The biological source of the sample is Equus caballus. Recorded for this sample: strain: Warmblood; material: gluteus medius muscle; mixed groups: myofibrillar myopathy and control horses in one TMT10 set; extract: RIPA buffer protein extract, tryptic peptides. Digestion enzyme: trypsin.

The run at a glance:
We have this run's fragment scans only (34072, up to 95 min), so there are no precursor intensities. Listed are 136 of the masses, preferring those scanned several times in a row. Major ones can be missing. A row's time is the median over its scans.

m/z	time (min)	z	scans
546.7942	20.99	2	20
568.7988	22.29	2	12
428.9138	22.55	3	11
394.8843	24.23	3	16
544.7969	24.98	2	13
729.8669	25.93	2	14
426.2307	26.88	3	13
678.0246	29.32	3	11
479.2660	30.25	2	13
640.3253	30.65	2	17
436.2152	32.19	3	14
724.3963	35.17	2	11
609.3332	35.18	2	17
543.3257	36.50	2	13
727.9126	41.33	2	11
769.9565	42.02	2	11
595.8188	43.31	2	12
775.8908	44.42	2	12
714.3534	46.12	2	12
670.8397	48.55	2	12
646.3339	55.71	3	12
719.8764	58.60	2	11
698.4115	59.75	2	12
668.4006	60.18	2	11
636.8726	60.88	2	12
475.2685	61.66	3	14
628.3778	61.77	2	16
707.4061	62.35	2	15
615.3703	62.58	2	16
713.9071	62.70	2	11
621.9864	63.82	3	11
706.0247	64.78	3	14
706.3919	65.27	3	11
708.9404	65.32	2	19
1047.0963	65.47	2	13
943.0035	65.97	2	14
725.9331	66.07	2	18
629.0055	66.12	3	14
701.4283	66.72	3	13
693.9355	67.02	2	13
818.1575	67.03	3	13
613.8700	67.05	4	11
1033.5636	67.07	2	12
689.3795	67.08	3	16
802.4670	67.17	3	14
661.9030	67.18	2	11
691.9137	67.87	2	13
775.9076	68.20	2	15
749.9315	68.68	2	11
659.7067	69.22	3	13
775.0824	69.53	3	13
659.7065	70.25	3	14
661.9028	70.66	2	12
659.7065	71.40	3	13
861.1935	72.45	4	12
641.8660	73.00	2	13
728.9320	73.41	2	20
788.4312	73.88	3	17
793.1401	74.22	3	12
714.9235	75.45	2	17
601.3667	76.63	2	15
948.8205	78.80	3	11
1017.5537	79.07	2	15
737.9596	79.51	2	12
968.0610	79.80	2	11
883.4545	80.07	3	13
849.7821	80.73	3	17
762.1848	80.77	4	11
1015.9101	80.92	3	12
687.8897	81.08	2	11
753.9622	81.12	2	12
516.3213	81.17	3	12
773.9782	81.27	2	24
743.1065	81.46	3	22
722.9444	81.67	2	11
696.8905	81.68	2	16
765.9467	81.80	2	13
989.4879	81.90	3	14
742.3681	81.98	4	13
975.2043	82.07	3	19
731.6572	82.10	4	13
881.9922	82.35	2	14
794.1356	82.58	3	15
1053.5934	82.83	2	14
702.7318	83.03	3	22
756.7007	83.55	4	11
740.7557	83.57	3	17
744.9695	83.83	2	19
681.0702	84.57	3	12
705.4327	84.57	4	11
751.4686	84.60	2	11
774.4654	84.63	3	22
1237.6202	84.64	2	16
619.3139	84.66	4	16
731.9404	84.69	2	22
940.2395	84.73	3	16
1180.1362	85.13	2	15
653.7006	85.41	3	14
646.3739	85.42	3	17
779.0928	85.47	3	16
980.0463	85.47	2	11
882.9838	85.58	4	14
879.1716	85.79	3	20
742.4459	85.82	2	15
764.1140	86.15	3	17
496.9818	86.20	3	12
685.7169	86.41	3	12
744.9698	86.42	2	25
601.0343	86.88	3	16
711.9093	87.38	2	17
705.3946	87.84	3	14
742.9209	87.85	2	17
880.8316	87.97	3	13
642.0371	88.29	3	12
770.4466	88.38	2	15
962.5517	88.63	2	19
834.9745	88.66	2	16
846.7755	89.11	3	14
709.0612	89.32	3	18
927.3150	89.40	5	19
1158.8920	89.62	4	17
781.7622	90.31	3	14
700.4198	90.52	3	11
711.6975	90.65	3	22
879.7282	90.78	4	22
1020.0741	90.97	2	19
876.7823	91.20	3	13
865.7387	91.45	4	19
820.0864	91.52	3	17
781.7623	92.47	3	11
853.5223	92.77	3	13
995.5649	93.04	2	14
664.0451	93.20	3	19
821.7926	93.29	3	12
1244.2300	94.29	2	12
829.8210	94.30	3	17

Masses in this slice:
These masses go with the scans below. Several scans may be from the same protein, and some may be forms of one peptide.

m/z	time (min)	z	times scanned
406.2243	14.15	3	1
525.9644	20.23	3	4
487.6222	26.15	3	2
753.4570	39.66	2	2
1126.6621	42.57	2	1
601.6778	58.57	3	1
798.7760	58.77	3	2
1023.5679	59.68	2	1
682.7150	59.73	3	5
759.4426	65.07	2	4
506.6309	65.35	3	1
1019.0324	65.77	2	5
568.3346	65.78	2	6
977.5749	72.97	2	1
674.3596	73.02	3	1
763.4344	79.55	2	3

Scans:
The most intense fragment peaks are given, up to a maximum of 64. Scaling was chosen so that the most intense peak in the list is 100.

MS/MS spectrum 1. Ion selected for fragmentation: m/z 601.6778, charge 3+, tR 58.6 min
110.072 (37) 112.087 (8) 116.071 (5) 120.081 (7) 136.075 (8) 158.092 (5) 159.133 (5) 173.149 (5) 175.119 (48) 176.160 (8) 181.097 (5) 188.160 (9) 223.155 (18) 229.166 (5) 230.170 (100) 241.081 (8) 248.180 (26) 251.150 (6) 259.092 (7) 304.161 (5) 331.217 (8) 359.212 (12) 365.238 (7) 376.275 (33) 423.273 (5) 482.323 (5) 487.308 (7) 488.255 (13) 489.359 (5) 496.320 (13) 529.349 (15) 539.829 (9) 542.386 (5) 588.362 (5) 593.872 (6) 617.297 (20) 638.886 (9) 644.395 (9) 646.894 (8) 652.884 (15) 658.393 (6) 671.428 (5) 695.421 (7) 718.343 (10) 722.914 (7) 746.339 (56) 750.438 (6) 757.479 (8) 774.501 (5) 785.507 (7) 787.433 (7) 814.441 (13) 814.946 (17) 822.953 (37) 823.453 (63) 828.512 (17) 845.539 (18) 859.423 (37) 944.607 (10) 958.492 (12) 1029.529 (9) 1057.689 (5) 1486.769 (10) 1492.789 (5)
Fragment annotation: 112.087 -> R-NH3 immonium, 158.092 -> y1-NH3, 175.119 -> y1, 230.170 -> tag ion, 304.161 -> y2, 359.212 -> b1, 423.273 -> y5²⁺, 488.255 -> b2, 529.349 -> y7²⁺, 542.386 -> int. ALK[TMT6plex], 593.872 -> y8²⁺, 617.297 -> b3, 644.395 -> y3-NH3, 658.393 -> y9²⁺, 671.428 -> int. ALK[TMT6plex]E, 718.343 -> a4, 722.914 -> y10²⁺, 746.339 -> b4, 750.438 -> b9²⁺, 757.479 -> y4-NH3, 774.501 -> y4, 828.512 -> y5-NH3, 845.539 -> y5, 859.423 -> b5, 944.607 -> y6, 958.492 -> b6, 1029.529 -> b7, 1057.689 -> y7
Peptide: [TMT6plex]-EEEELVALK[TMT6plex]ER [secure]
Protein: Troponin T, fast skeletal muscle (A0A9L0RRA7)

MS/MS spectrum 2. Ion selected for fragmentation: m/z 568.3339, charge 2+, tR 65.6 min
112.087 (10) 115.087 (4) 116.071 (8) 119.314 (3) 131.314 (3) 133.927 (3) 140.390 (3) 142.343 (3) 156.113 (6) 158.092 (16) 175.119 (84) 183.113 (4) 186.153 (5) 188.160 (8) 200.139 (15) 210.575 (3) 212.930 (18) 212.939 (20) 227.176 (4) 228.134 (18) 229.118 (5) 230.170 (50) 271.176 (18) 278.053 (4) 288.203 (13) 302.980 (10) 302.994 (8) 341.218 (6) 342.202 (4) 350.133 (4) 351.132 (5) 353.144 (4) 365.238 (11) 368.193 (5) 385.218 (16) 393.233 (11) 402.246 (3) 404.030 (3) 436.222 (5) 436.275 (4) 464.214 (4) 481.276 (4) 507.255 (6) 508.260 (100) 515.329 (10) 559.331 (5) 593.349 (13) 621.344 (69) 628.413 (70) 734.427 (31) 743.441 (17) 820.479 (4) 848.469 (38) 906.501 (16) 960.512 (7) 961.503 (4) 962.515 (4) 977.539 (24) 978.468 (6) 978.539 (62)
Fragment annotation: 112.087 -> R-NH3 immonium, 158.092 -> y1-NH3, 175.119 -> y1, 200.139 -> int. IN-CO, 227.176 -> int. II, 228.134 -> int. IN, 229.118 -> int. DI, 230.170 -> tag ion, 271.176 -> y2-NH3, 288.203 -> y2, 341.218 -> int. IIN, 342.202 -> int. DII, 365.238 -> a1, 385.218 -> y3-NH3, 393.233 -> b1, 402.246 -> y3, 508.260 -> b2, 515.329 -> y4, 559.331 -> precursor-H2O²⁺, 593.349 -> a3, 621.344 -> b3, 628.413 -> y5, 734.427 -> b4, 743.441 -> y6, 820.479 -> a5, 848.469 -> b5
Peptide: [TMT6plex]-YDIINLR [secure]
Protein: Troponin T, fast skeletal muscle (A0A9L0RRA7)

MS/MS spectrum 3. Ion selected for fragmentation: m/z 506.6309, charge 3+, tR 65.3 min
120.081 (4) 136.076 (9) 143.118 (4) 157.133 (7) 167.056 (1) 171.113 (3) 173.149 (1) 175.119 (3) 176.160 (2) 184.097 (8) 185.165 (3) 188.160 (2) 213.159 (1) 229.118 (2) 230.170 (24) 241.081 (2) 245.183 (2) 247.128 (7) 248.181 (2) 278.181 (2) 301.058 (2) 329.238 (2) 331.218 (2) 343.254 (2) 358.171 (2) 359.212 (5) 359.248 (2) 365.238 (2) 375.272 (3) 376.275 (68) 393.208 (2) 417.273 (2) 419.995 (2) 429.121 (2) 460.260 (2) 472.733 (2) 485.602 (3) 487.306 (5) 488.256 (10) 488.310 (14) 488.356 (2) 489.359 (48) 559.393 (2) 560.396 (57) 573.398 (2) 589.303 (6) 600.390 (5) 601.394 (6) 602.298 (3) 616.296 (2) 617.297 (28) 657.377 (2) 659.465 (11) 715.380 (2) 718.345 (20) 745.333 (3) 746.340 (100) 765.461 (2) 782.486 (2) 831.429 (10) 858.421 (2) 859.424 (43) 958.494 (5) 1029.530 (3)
Compared with scan 1, the neutral mass is about 285.14 Da lighter. The peaks in common include that scan's b1, b2, b3, b4, b5, b6 and b7. Shifted by that mass: that scan's y4 to 489.359 (y2 here), y5 to 560.396 (y3 here), y6 to 659.465 (y4 here).
Fragment annotation: 143.118 -> int. VA-CO, 171.113 -> int. VA, 185.165 -> int. LV-CO, 213.159 -> int. LV, 230.170 -> tag ion, 245.183 -> y2²⁺, 331.218 -> a1, 359.212 -> b1, 359.248 -> y1-NH3, 376.275 -> y1, 460.260 -> a2, 488.256 -> b2, 489.359 -> y2, 560.396 -> y3, 589.303 -> a3, 617.297 -> b3, 659.465 -> y4, 718.345 -> a4, 746.340 -> b4, 831.429 -> a5, 859.424 -> b5, 958.494 -> b6, 1029.530 -> b7
Peptide: [TMT6plex]-EEEELVALK[TMT6plex] [secure]
Protein: Troponin T, fast skeletal muscle (A0A9L0RRA7)

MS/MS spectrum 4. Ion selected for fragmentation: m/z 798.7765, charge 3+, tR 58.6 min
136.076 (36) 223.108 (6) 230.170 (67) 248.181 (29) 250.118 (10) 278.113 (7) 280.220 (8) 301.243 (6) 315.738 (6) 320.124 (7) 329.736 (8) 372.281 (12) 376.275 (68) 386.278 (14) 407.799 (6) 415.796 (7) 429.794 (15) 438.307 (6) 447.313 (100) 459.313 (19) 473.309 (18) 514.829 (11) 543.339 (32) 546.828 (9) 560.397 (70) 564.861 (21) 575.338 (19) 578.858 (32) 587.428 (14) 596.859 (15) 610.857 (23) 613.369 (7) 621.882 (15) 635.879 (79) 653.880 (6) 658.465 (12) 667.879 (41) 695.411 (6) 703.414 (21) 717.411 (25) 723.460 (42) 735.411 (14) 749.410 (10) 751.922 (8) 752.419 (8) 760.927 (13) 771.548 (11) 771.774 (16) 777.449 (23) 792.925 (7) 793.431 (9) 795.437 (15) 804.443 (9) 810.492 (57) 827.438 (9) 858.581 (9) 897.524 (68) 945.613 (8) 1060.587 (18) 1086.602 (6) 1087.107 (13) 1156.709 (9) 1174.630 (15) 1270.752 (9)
Fragment annotation: 136.076 -> Y immonium, 230.170 -> tag ion, 250.118 -> int. NY-CO, 278.113 -> int. NY, 329.736 -> b2²⁺, 376.275 -> y1, 386.278 -> b3²⁺, 429.794 -> b4²⁺, 447.313 -> y2, 473.309 -> b5²⁺, 546.828 -> b6²⁺, 560.397 -> y3, 575.338 -> b7²⁺, 587.428 -> b1, 610.857 -> b8²⁺, 658.465 -> b2, 667.879 -> b9²⁺, 723.460 -> y4, 749.410 -> b10²⁺, 771.548 -> b3, 777.449 -> precursor-CH4SO³⁺, 792.925 -> b11²⁺, 793.431 -> b11²⁺ iso1, 810.492 -> y5, 827.438 -> b12-H2O²⁺, 858.581 -> b4, 897.524 -> y6, 945.613 -> b5, 1060.587 -> y7, 1156.709 -> b8-CH4SO, 1174.630 -> y8, 1270.752 -> b9-CH4SO
Peptide: [TMT6plex]-K[TMT6plex]ALSSM[Oxidation]GANYSSYLAK[TMT6plex] [secure]
Protein: Troponin T, fast skeletal muscle (A0A9L0RRA7)

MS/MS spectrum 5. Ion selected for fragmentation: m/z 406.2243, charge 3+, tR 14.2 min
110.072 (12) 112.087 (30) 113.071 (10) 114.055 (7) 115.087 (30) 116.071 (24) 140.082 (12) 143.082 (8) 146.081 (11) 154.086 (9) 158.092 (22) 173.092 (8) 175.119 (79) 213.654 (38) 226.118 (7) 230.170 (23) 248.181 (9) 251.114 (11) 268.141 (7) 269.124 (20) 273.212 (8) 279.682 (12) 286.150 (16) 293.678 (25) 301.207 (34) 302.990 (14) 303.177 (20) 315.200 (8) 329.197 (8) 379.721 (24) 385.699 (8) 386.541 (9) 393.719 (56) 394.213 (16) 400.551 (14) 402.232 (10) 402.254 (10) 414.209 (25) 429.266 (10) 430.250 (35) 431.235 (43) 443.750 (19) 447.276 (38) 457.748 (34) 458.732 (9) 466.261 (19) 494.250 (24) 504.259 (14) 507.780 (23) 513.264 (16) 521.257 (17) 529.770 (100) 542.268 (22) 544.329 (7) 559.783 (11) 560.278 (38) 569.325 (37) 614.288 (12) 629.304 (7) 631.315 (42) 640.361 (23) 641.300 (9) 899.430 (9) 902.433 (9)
Fragment annotation: 112.087 -> R-NH3 immonium, 158.092 -> y1-NH3, 175.119 -> y1, 230.170 -> tag ion, 273.212 -> a1, 286.150 -> y2-NH3, 293.678 -> b3²⁺, 301.207 -> b1, 303.177 -> y2, 329.197 -> b4²⁺, 385.699 -> y6-NH3²⁺, 393.719 -> b5²⁺, 394.213 -> y6²⁺, 400.551 -> precursor-NH3³⁺, 402.254 -> a2, 414.209 -> y3-NH3, 430.250 -> b2, 431.235 -> y3, 457.748 -> b6²⁺, 458.732 -> y7²⁺, 513.264 -> b7-NH3²⁺, 542.268 -> y4-H2O, 560.278 -> y4, 569.325 -> b3-NH3, 614.288 -> y5-NH3, 631.315 -> y5, 640.361 -> b4-NH3, 899.430 -> y7-NH3
Peptide: [TMT6plex]-AERAEQQR [secure]
Protein: Troponin T, fast skeletal muscle (A0A9L0RRA7)

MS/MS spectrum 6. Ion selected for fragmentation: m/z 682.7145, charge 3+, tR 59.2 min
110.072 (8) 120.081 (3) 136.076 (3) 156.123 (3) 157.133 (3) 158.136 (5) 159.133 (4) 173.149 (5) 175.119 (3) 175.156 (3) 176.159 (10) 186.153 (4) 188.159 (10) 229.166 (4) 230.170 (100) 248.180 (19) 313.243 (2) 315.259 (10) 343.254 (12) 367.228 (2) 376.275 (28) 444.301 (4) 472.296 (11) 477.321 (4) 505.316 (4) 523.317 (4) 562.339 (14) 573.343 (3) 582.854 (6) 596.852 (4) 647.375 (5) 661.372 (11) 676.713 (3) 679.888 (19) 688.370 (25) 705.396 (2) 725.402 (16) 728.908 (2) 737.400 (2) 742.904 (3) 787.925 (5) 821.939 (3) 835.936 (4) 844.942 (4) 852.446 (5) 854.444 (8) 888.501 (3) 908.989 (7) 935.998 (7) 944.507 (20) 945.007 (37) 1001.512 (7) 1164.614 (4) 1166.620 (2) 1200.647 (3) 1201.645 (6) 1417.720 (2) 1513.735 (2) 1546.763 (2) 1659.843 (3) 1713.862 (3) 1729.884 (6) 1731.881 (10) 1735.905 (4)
Fragment annotation: 120.081 -> F immonium, 136.076 -> Y immonium, 230.170 -> tag ion, 315.259 -> a1, 343.254 -> b1, 376.275 -> y1, 444.301 -> a2, 472.296 -> b2, 505.316 -> y2, 523.317 -> b5²⁺, 562.339 -> y3, 573.343 -> b3, 596.852 -> b6²⁺, 661.372 -> b7²⁺, 676.713 -> precursor-H2O³⁺, 679.888 -> y7²⁺, 688.370 -> b4, 725.402 -> y4, 737.400 -> y8²⁺, 742.904 -> b8²⁺, 787.925 -> y9²⁺, 835.936 -> b10²⁺, 852.446 -> y10²⁺, 854.444 -> y5, 1001.512 -> y6
Peptide: [TMT6plex]-LETDK[TMT6plex]FEYGEK[TMT6plex] [secure]
Protein: Troponin T, fast skeletal muscle (A0A9L0RRA7)

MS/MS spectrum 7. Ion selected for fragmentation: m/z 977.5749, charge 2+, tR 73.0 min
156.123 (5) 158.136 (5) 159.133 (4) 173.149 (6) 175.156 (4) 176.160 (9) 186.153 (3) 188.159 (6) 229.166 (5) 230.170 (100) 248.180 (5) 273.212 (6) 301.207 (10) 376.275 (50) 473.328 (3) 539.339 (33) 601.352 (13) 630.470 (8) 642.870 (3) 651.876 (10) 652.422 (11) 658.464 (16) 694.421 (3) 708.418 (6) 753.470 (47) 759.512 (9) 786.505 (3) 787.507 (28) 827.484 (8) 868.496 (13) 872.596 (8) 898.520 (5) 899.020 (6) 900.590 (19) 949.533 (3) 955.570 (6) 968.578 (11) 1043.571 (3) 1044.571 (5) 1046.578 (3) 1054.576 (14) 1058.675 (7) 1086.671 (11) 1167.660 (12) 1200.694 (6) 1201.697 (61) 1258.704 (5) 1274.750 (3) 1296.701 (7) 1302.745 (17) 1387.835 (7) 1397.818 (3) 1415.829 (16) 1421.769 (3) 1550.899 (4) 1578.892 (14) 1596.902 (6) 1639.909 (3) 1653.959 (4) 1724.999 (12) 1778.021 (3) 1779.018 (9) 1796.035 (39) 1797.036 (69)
Fragment annotation: 230.170 -> tag ion, 273.212 -> a1, 301.207 -> b1, 376.275 -> y1, 539.339 -> y2, 601.352 -> b6²⁺, 630.470 -> a2, 642.870 -> b7-H2O²⁺, 651.876 -> b7²⁺, 652.422 -> y3, 658.464 -> b2, 708.418 -> b8²⁺, 753.470 -> y4, 759.512 -> a3, 787.507 -> b3, 827.484 -> y9²⁺, 868.496 -> y5, 872.596 -> a4, 900.590 -> b4, 968.578 -> precursor-H2O²⁺, 1054.576 -> y6, 1058.675 -> a5, 1086.671 -> b5, 1167.660 -> y7, 1201.697 -> b6, 1274.750 -> a7, 1296.701 -> y8, 1302.745 -> b7, 1387.835 -> a8, 1397.818 -> b8-H2O, 1415.829 -> b8, 1550.899 -> a9, 1578.892 -> b9, 1653.959 -> y9
Peptide: [TMT6plex]-AK[TMT6plex]ELWDTLYK[TMT6plex] [secure]
Protein: Troponin T, fast skeletal muscle (A0A9L0RRA7)

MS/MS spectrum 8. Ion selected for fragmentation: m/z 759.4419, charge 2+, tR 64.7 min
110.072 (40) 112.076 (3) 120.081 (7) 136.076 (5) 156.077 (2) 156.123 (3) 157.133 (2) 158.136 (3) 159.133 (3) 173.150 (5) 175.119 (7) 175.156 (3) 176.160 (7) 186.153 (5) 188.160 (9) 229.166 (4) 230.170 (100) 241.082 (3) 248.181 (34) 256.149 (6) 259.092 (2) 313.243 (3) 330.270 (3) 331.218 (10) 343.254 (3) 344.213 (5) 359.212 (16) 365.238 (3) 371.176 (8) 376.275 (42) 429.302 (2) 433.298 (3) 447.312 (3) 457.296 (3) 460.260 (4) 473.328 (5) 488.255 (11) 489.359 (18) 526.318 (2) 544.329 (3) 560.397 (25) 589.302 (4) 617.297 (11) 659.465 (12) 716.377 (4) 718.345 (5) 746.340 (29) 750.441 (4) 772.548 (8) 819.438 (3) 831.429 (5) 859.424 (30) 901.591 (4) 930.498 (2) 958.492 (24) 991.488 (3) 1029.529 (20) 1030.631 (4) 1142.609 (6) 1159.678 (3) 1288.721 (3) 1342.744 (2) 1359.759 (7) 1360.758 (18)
Same neutral mass as scan 3, at another charge. The peaks in common include that scan's b4, b5, b6, b7, y1, y2, y3 and y4.
Fragment annotation: 230.170 -> tag ion, 241.082 -> int. EE-H2O, 259.092 -> int. EE, 331.218 -> a1, 359.212 -> b1, 376.275 -> y1, 460.260 -> a2, 488.255 -> b2, 489.359 -> y2, 560.397 -> y3, 589.302 -> a3, 617.297 -> b3, 659.465 -> y4, 718.345 -> a4, 746.340 -> b4, 750.441 -> precursor-H2O²⁺, 772.548 -> y5, 831.429 -> a5, 859.424 -> b5, 901.591 -> y6, 930.498 -> a6, 958.492 -> b6, 1029.529 -> b7, 1030.631 -> y7, 1142.609 -> b8, 1159.678 -> y8
Peptide: [TMT6plex]-EEEELVALK[TMT6plex] [secure]
Protein: Troponin T, fast skeletal muscle (A0A9L0RRA7)

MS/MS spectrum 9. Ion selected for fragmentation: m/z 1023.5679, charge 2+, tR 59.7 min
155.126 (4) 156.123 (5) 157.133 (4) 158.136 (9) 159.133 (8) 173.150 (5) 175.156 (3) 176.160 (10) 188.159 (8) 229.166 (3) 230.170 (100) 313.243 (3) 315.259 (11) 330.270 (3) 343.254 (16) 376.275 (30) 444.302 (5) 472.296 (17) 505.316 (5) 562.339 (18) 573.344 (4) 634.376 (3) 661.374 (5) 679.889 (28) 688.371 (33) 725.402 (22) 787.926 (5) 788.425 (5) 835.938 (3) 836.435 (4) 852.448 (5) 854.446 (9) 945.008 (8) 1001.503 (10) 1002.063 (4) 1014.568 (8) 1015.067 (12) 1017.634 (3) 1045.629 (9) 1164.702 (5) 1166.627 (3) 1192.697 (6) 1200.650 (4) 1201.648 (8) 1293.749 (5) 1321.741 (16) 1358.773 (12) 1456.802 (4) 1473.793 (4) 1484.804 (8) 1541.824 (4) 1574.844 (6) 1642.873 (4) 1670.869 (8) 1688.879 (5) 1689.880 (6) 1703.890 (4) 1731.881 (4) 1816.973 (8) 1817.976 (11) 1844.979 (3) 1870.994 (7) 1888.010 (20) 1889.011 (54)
Same neutral mass as scan 6, in a different charge state and at about the same time. The peaks in common include that scan's y1, y2, y3, y4, y5, y7²⁺, y9²⁺ and y10²⁺.
Fragment annotation: 230.170 -> tag ion, 315.259 -> a1, 343.254 -> b1, 376.275 -> y1, 444.302 -> a2, 472.296 -> b2, 505.316 -> y2, 562.339 -> y3, 573.344 -> b3, 634.376 -> int. K[TMT6plex]FE, 661.374 -> b7²⁺, 679.889 -> y7²⁺, 688.371 -> b4, 725.402 -> y4, 787.926 -> y9²⁺, 788.425 -> y9²⁺ iso1, 835.938 -> b10²⁺, 836.435 -> y5-H2O, 852.448 -> y10²⁺, 854.446 -> y5, 1014.568 -> precursor-H2O²⁺, 1015.067 -> precursor-NH3²⁺, 1017.634 -> a5, 1045.629 -> b5, 1164.702 -> a6, 1192.697 -> b6, 1293.749 -> a7, 1321.741 -> b7, 1358.773 -> y7, 1456.802 -> a8, 1473.793 -> y8, 1484.804 -> b8, 1541.824 -> b9, 1574.844 -> y9, 1642.873 -> a10, 1670.869 -> b10, 1703.890 -> y10
Peptide: [TMT6plex]-LETDK[TMT6plex]FEYGEK[TMT6plex] [secure]
Protein: Troponin T, fast skeletal muscle (A0A9L0RRA7)

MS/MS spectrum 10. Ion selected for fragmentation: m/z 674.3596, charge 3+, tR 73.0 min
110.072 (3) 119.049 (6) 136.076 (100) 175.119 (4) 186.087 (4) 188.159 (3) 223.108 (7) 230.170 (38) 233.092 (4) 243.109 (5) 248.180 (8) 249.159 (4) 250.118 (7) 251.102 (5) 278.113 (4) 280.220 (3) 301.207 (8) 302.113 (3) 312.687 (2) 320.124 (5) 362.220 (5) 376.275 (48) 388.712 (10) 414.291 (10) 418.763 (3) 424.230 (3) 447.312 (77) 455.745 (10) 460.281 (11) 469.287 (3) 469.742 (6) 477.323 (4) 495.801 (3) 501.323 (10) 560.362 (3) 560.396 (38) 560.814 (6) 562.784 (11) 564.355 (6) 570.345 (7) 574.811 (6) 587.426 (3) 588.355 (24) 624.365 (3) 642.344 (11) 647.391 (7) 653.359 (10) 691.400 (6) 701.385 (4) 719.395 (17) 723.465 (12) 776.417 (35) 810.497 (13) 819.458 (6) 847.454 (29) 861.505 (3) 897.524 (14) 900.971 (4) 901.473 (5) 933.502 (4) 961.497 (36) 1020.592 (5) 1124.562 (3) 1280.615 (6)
Against scan 4, the neutral mass is about 373.25 Da lighter. The peaks in common include scan 4's y1, y2, y3, y4, y5 and y6.
Fragment annotation: 136.076 -> Y immonium, 186.087 -> int. AN, 223.108 -> int. YS-CO, 230.170 -> tag ion, 233.092 -> int. YS-H2O, 243.109 -> int. GAN, 250.118 -> int. NY-CO, 251.102 -> int. YS, 278.113 -> int. NY, 301.207 -> b1, 376.275 -> y1, 414.291 -> b2, 447.312 -> y2, 501.323 -> b3, 560.362 -> a4, 560.396 -> y3, 570.345 -> b4-H2O, 588.355 -> b4, 691.400 -> a5, 701.385 -> b5-H2O, 719.395 -> b5, 723.465 -> y4, 776.417 -> b6, 810.497 -> y5, 819.458 -> a7, 847.454 -> b7, 897.524 -> y6, 933.502 -> a8, 961.497 -> b8, 1124.562 -> b9, 1280.615 -> b11-H2O
Peptide: [TMT6plex]-ALSSMGANYSSYLAK[TMT6plex] [secure]
Protein: Troponin T, fast skeletal muscle (A0A9L0RRA7)

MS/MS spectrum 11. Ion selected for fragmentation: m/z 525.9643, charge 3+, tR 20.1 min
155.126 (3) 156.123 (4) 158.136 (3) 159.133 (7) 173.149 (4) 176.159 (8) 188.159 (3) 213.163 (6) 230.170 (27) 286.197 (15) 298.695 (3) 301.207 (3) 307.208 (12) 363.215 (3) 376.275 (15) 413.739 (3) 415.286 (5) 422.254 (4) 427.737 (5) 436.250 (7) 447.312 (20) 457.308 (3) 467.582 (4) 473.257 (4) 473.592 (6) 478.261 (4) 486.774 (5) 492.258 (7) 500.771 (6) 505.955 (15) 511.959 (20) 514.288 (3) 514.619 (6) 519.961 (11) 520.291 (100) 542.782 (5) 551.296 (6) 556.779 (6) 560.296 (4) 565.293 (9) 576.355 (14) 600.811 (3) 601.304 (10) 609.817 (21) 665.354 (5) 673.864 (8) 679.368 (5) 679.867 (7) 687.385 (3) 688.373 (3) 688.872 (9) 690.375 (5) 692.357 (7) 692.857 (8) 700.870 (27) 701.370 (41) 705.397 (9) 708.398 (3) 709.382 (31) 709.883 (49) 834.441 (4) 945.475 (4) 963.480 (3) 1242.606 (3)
Fragment annotation: 230.170 -> tag ion, 298.695 -> b3-NH3²⁺, 301.207 -> b1, 307.208 -> b3²⁺, 363.215 -> b4-NH3²⁺, 376.275 -> y1, 427.737 -> b5-NH3²⁺, 436.250 -> b5²⁺, 447.312 -> y2, 457.308 -> b2, 492.258 -> b6-NH3²⁺, 500.771 -> b6²⁺, 519.961 -> precursor-H2O³⁺, 520.291 -> precursor-NH3³⁺, 556.779 -> b7-NH3²⁺, 560.296 -> y7²⁺, 565.293 -> b7²⁺, 576.355 -> y3, 600.811 -> b8²⁺, 687.385 -> y4-H2O, 688.373 -> y4-NH3, 705.397 -> y4, 834.441 -> y5, 945.475 -> y6-H2O, 963.480 -> y6
Peptide: [TMT6plex]-ARREEEEAK[TMT6plex] [secure]
Protein: Troponin T, fast skeletal muscle (A0A9L0RRA7)

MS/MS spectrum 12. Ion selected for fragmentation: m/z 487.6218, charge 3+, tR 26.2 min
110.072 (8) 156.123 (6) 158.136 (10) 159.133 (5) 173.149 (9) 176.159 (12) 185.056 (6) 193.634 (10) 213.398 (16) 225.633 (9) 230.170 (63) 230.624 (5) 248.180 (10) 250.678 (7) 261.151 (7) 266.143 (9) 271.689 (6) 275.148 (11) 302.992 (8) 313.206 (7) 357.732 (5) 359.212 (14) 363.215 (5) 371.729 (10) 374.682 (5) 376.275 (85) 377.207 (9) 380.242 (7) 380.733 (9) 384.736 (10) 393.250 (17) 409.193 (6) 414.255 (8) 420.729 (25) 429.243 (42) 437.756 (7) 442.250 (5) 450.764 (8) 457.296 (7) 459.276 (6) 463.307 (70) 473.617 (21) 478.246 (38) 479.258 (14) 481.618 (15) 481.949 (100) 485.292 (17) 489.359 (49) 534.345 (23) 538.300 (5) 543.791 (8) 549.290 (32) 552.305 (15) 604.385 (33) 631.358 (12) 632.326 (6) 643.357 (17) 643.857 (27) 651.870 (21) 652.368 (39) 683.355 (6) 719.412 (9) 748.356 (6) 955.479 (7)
Fragment annotation: 230.170 -> tag ion, 271.689 -> b2²⁺, 363.215 -> b4-NH3²⁺, 371.729 -> b4²⁺, 376.275 -> y1, 420.729 -> b5-NH3²⁺, 429.243 -> b5²⁺, 478.246 -> b6-NH3²⁺, 481.618 -> precursor-H2O³⁺, 481.949 -> precursor-NH3³⁺, 489.359 -> y2, 538.300 -> y7²⁺, 604.385 -> y3, 719.412 -> y4, 955.479 -> b6-NH3
Peptide: [TMT6plex]-RRAEDDLK[TMT6plex] [secure]
Protein: Troponin T, fast skeletal muscle (A0A9L0RRA7)

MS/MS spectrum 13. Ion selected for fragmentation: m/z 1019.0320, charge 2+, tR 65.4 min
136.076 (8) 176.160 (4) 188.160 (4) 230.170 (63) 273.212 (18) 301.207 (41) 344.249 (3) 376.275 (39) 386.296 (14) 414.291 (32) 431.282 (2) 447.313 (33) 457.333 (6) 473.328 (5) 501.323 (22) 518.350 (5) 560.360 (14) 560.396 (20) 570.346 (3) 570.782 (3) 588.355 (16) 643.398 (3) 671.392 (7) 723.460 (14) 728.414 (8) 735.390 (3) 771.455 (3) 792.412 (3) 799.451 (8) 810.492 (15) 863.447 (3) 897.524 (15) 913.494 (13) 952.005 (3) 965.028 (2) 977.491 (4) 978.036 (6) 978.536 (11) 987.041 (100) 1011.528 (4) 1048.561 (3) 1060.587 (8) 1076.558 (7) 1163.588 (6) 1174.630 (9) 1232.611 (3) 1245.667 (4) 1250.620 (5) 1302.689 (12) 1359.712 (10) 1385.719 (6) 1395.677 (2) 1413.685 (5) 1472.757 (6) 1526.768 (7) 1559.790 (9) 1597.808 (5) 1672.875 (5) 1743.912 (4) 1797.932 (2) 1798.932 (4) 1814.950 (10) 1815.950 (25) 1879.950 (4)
Compared with scan 10, the neutral mass is about 15.99 Da heavier. The peaks in common include scan 10's b3, b4, y1, y2, y3, y4, y5 and y6. Shifted by that mass: scan 10's b5 to 735.390, b6 to 792.412, b7 to 863.447, b8 to 977.491.
Fragment annotation: 136.076 -> Y immonium, 230.170 -> tag ion, 273.212 -> a1, 301.207 -> b1, 376.275 -> y1, 386.296 -> a2, 414.291 -> b2, 447.313 -> y2, 473.328 -> a3, 501.323 -> b3, 560.360 -> a4, 560.396 -> y3, 570.346 -> b4-H2O, 588.355 -> b4, 671.392 -> b5-CH4SO, 723.460 -> y4, 728.414 -> b6-CH4SO, 735.390 -> b5, 792.412 -> b6, 799.451 -> b7-CH4SO, 810.492 -> y5, 863.447 -> b7, 897.524 -> y6, 913.494 -> b8-CH4SO, 977.491 -> b8, 987.041 -> precursor-CH4SO²⁺, 1060.587 -> y7, 1076.558 -> b9-CH4SO, 1163.588 -> b10-CH4SO, 1174.630 -> y8, 1245.667 -> y9, 1250.620 -> b11-CH4SO, 1302.689 -> y10, 1385.719 -> y11-CH4SO, 1413.685 -> b12-CH4SO, 1472.757 -> y12-CH4SO, 1526.768 -> b13-CH4SO, 1559.790 -> y13-CH4SO, 1597.808 -> b14-CH4SO, 1672.875 -> y14-CH4SO
Peptide: [TMT6plex]-ALSSM[Oxidation]GANYSSYLAK[TMT6plex] [secure]
Protein: Troponin T, fast skeletal muscle (A0A9L0RRA7)

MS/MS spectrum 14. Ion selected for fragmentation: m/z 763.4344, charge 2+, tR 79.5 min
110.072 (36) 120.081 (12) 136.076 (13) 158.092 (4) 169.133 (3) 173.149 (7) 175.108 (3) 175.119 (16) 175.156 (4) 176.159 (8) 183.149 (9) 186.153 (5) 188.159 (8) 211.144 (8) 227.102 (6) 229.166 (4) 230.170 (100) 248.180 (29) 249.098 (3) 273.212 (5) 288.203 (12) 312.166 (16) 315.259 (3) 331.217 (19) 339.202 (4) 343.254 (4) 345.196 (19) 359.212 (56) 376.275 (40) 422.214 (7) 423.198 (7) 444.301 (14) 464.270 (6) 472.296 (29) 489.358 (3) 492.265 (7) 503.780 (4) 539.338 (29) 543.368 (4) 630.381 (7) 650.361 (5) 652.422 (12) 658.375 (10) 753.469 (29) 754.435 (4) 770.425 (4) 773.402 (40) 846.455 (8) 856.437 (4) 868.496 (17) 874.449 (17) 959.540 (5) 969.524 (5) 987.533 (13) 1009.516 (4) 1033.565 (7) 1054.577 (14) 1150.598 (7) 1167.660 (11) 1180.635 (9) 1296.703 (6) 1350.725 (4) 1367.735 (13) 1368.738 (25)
Relative to scan 7, this peptide measures about 428.28 Da lighter. Shared peaks include that scan's y1, y2, y3, y4, y5, y6 and y7. Moved by the same mass: that scan's b5 to 658.375 (b3 here), b6 to 773.402 (b4 here), b7 to 874.449 (b5 here), b8 to 987.533 (b6 here), b9 to 1150.598 (b7 here).
Fragment annotation: 136.076 -> Y immonium, 230.170 -> tag ion, 331.217 -> a1, 359.212 -> b1, 376.275 -> y1, 444.301 -> a2, 472.296 -> b2, 539.338 -> y2, 630.381 -> a3, 652.422 -> y3, 658.375 -> b3, 753.469 -> y4, 754.435 -> precursor-H2O²⁺, 773.402 -> b4, 856.437 -> b5-H2O, 868.496 -> y5, 874.449 -> b5, 959.540 -> a6, 969.524 -> b6-H2O, 987.533 -> b6, 1054.577 -> y6, 1150.598 -> b7, 1167.660 -> y7
Peptide: [TMT6plex]-ELWDTLYK[TMT6plex] [secure]
Protein: Troponin T, fast skeletal muscle (A0A9L0RRA7)
Apparently also in the isolation window: [TMT6plex]-DFPLSGYVELR (2+, m/z 762.91): 175.119 -> y1, 288.203 -> y2, 492.265 -> b2, 846.455 -> b6, 1009.516 -> b7, 1033.565 -> y9, 1180.635 -> y10

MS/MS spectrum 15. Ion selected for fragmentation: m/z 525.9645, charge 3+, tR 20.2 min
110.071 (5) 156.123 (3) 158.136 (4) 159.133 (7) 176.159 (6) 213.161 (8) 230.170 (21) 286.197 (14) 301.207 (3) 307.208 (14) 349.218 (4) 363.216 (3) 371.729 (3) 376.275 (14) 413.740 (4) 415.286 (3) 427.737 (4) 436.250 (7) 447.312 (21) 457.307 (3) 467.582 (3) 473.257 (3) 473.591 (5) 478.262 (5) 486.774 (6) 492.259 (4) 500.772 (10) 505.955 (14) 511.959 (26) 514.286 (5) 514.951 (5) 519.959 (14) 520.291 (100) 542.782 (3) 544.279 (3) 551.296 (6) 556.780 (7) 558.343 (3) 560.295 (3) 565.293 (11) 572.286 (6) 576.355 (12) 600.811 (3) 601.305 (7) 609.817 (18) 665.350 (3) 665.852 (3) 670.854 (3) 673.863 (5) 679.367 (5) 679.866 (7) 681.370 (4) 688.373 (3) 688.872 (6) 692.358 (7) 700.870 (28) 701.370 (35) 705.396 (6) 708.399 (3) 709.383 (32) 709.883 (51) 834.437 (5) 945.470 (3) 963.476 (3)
Same precursor as scan 11 and at about the same time. The peaks in common include scan 11's b8²⁺, y1, y2, y3, y4, y5, y6 and y7²⁺.
Fragment annotation: 230.170 -> tag ion, 301.207 -> b1, 307.208 -> b3²⁺, 363.216 -> b4-NH3²⁺, 371.729 -> b4²⁺, 376.275 -> y1, 427.737 -> b5-NH3²⁺, 436.250 -> b5²⁺, 447.312 -> y2, 457.307 -> b2, 492.259 -> b6-NH3²⁺, 500.772 -> b6²⁺, 519.959 -> precursor-H2O³⁺, 520.291 -> precursor-NH3³⁺, 556.780 -> b7-NH3²⁺, 558.343 -> y3-H2O, 560.295 -> y7²⁺, 565.293 -> b7²⁺, 576.355 -> y3, 600.811 -> b8²⁺, 688.373 -> y4-NH3, 705.396 -> y4, 834.437 -> y5, 945.470 -> y6-H2O, 963.476 -> y6
Peptide: [TMT6plex]-ARREEEEAK[TMT6plex] [secure]
Protein: Troponin T, fast skeletal muscle (A0A9L0RRA7)

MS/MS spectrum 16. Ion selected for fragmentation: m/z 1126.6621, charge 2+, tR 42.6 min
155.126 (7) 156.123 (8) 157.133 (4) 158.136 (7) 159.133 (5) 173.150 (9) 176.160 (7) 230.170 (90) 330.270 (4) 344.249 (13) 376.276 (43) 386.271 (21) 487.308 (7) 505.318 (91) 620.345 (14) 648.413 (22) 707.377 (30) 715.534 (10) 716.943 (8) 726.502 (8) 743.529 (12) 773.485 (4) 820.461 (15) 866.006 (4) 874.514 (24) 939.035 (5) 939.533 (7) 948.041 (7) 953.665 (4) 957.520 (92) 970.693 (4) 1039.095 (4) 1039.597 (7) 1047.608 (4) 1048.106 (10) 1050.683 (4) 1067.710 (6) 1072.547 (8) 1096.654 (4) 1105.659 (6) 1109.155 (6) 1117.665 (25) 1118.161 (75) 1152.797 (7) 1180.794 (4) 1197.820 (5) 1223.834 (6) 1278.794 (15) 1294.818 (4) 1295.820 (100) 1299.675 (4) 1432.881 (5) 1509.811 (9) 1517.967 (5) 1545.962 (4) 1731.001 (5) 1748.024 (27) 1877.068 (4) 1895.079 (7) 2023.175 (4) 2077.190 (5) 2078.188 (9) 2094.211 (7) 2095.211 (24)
Fragment annotation: 230.170 -> tag ion, 376.276 -> y1, 386.271 -> b1, 487.308 -> y2-H2O, 505.318 -> y2, 620.345 -> y3, 648.413 -> b7²⁺, 707.377 -> y4, 715.534 -> a2, 716.943 -> b8²⁺, 726.502 -> b2-NH3, 743.529 -> b2, 773.485 -> b9²⁺, 820.461 -> y5, 866.006 -> b11-NH3²⁺, 874.514 -> b11²⁺, 939.035 -> b12²⁺, 939.533 -> b12²⁺ iso1, 953.665 -> b4, 957.520 -> y6, 1050.683 -> b5-NH3, 1067.710 -> b5, 1072.547 -> y7, 1117.665 -> precursor-H2O²⁺, 1118.161 -> precursor-NH3²⁺, 1152.797 -> a6, 1180.794 -> b6, 1278.794 -> b7-NH3, 1295.820 -> b7, 1299.675 -> y9, 1432.881 -> b8, 1509.811 -> y11, 1517.967 -> a9, 1545.962 -> b9, 1731.001 -> b11-NH3, 1748.024 -> b11, 1877.068 -> b12
Peptide: [TMT6plex]-RK[TMT6plex]PLNIDHLSDEK[TMT6plex] [secure]
Protein: Troponin T, fast skeletal muscle (A0A9L0RRA7)

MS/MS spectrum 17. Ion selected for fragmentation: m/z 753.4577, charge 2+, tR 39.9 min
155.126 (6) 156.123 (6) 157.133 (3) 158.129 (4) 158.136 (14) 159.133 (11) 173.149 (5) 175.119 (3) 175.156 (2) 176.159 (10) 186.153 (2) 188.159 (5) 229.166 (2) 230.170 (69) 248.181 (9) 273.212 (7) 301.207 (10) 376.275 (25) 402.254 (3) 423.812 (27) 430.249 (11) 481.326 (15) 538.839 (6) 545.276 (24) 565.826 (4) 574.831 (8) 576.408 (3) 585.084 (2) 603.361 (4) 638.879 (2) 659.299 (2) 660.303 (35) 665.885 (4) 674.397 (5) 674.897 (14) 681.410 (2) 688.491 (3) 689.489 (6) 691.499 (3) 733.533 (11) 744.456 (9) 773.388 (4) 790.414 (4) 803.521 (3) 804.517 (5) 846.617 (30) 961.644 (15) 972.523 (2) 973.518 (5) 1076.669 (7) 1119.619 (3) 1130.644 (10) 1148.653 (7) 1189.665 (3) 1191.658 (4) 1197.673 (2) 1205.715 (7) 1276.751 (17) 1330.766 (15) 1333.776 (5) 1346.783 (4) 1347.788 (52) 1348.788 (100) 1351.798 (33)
Fragment annotation: 230.170 -> tag ion, 273.212 -> a1, 301.207 -> b1, 376.275 -> y1, 402.254 -> a2, 430.249 -> b2, 481.326 -> y4²⁺, 538.839 -> y5²⁺, 545.276 -> b3, 565.826 -> b6²⁺, 603.361 -> y6²⁺, 660.303 -> b4, 733.533 -> y2, 744.456 -> precursor-H2O²⁺, 773.388 -> b5, 846.617 -> y3, 961.644 -> y4, 1076.669 -> y5, 1130.644 -> b6, 1205.715 -> y6
Peptide: [TMT6plex]-AEDDLK[TMT6plex]K[TMT6plex] [secure]
Protein: Troponin T, fast skeletal muscle (A0A9L0RRA7)

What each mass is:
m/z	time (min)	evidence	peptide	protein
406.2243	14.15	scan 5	[TMT6plex]-AERAEQQR	Troponin T, fast skeletal muscle (A0A9L0RRA7)
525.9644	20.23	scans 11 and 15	[TMT6plex]-ARREEEEAK[TMT6plex]	Troponin T, fast skeletal muscle (A0A9L0RRA7)
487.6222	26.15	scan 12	[TMT6plex]-RRAEDDLK[TMT6plex]	Troponin T, fast skeletal muscle (A0A9L0RRA7)
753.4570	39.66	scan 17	[TMT6plex]-AEDDLK[TMT6plex]K[TMT6plex]	Troponin T, fast skeletal muscle (A0A9L0RRA7)
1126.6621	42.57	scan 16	[TMT6plex]-RK[TMT6plex]PLNIDHLSDEK[TMT6plex]	Troponin T, fast skeletal muscle (A0A9L0RRA7)
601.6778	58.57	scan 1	[TMT6plex]-EEEELVALK[TMT6plex]ER	Troponin T, fast skeletal muscle (A0A9L0RRA7)
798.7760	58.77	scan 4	[TMT6plex]-K[TMT6plex]ALSSM[Oxidation]GANYSSYLAK[TMT6plex]	Troponin T, fast skeletal muscle (A0A9L0RRA7)
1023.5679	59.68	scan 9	[TMT6plex]-LETDK[TMT6plex]FEYGEK[TMT6plex]	Troponin T, fast skeletal muscle (A0A9L0RRA7)
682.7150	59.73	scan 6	[TMT6plex]-LETDK[TMT6plex]FEYGEK[TMT6plex]	Troponin T, fast skeletal muscle (A0A9L0RRA7)
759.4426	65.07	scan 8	[TMT6plex]-EEEELVALK[TMT6plex]	Troponin T, fast skeletal muscle (A0A9L0RRA7)
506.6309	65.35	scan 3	[TMT6plex]-EEEELVALK[TMT6plex]	Troponin T, fast skeletal muscle (A0A9L0RRA7)
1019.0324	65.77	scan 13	[TMT6plex]-ALSSM[Oxidation]GANYSSYLAK[TMT6plex]	Troponin T, fast skeletal muscle (A0A9L0RRA7)
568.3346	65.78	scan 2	[TMT6plex]-YDIINLR	Troponin T, fast skeletal muscle (A0A9L0RRA7)
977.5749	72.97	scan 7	[TMT6plex]-AK[TMT6plex]ELWDTLYK[TMT6plex]	Troponin T, fast skeletal muscle (A0A9L0RRA7)
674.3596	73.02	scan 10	[TMT6plex]-ALSSMGANYSSYLAK[TMT6plex]	Troponin T, fast skeletal muscle (A0A9L0RRA7)
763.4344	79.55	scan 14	[TMT6plex]-ELWDTLYK[TMT6plex]	Troponin T, fast skeletal muscle (A0A9L0RRA7)

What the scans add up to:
- Scans 1, 2, 3, 4, 5, 6, 7, 8, 9, 10, 11, 12, 13, 14, 15, 16 and 17: 13 peptides of Troponin T, fast skeletal muscle (A0A9L0RRA7). These scans cover residues 241-251, 257-264, 282-299, 301-316, 339-351, 356-376 and 382-388 of its 414 residues.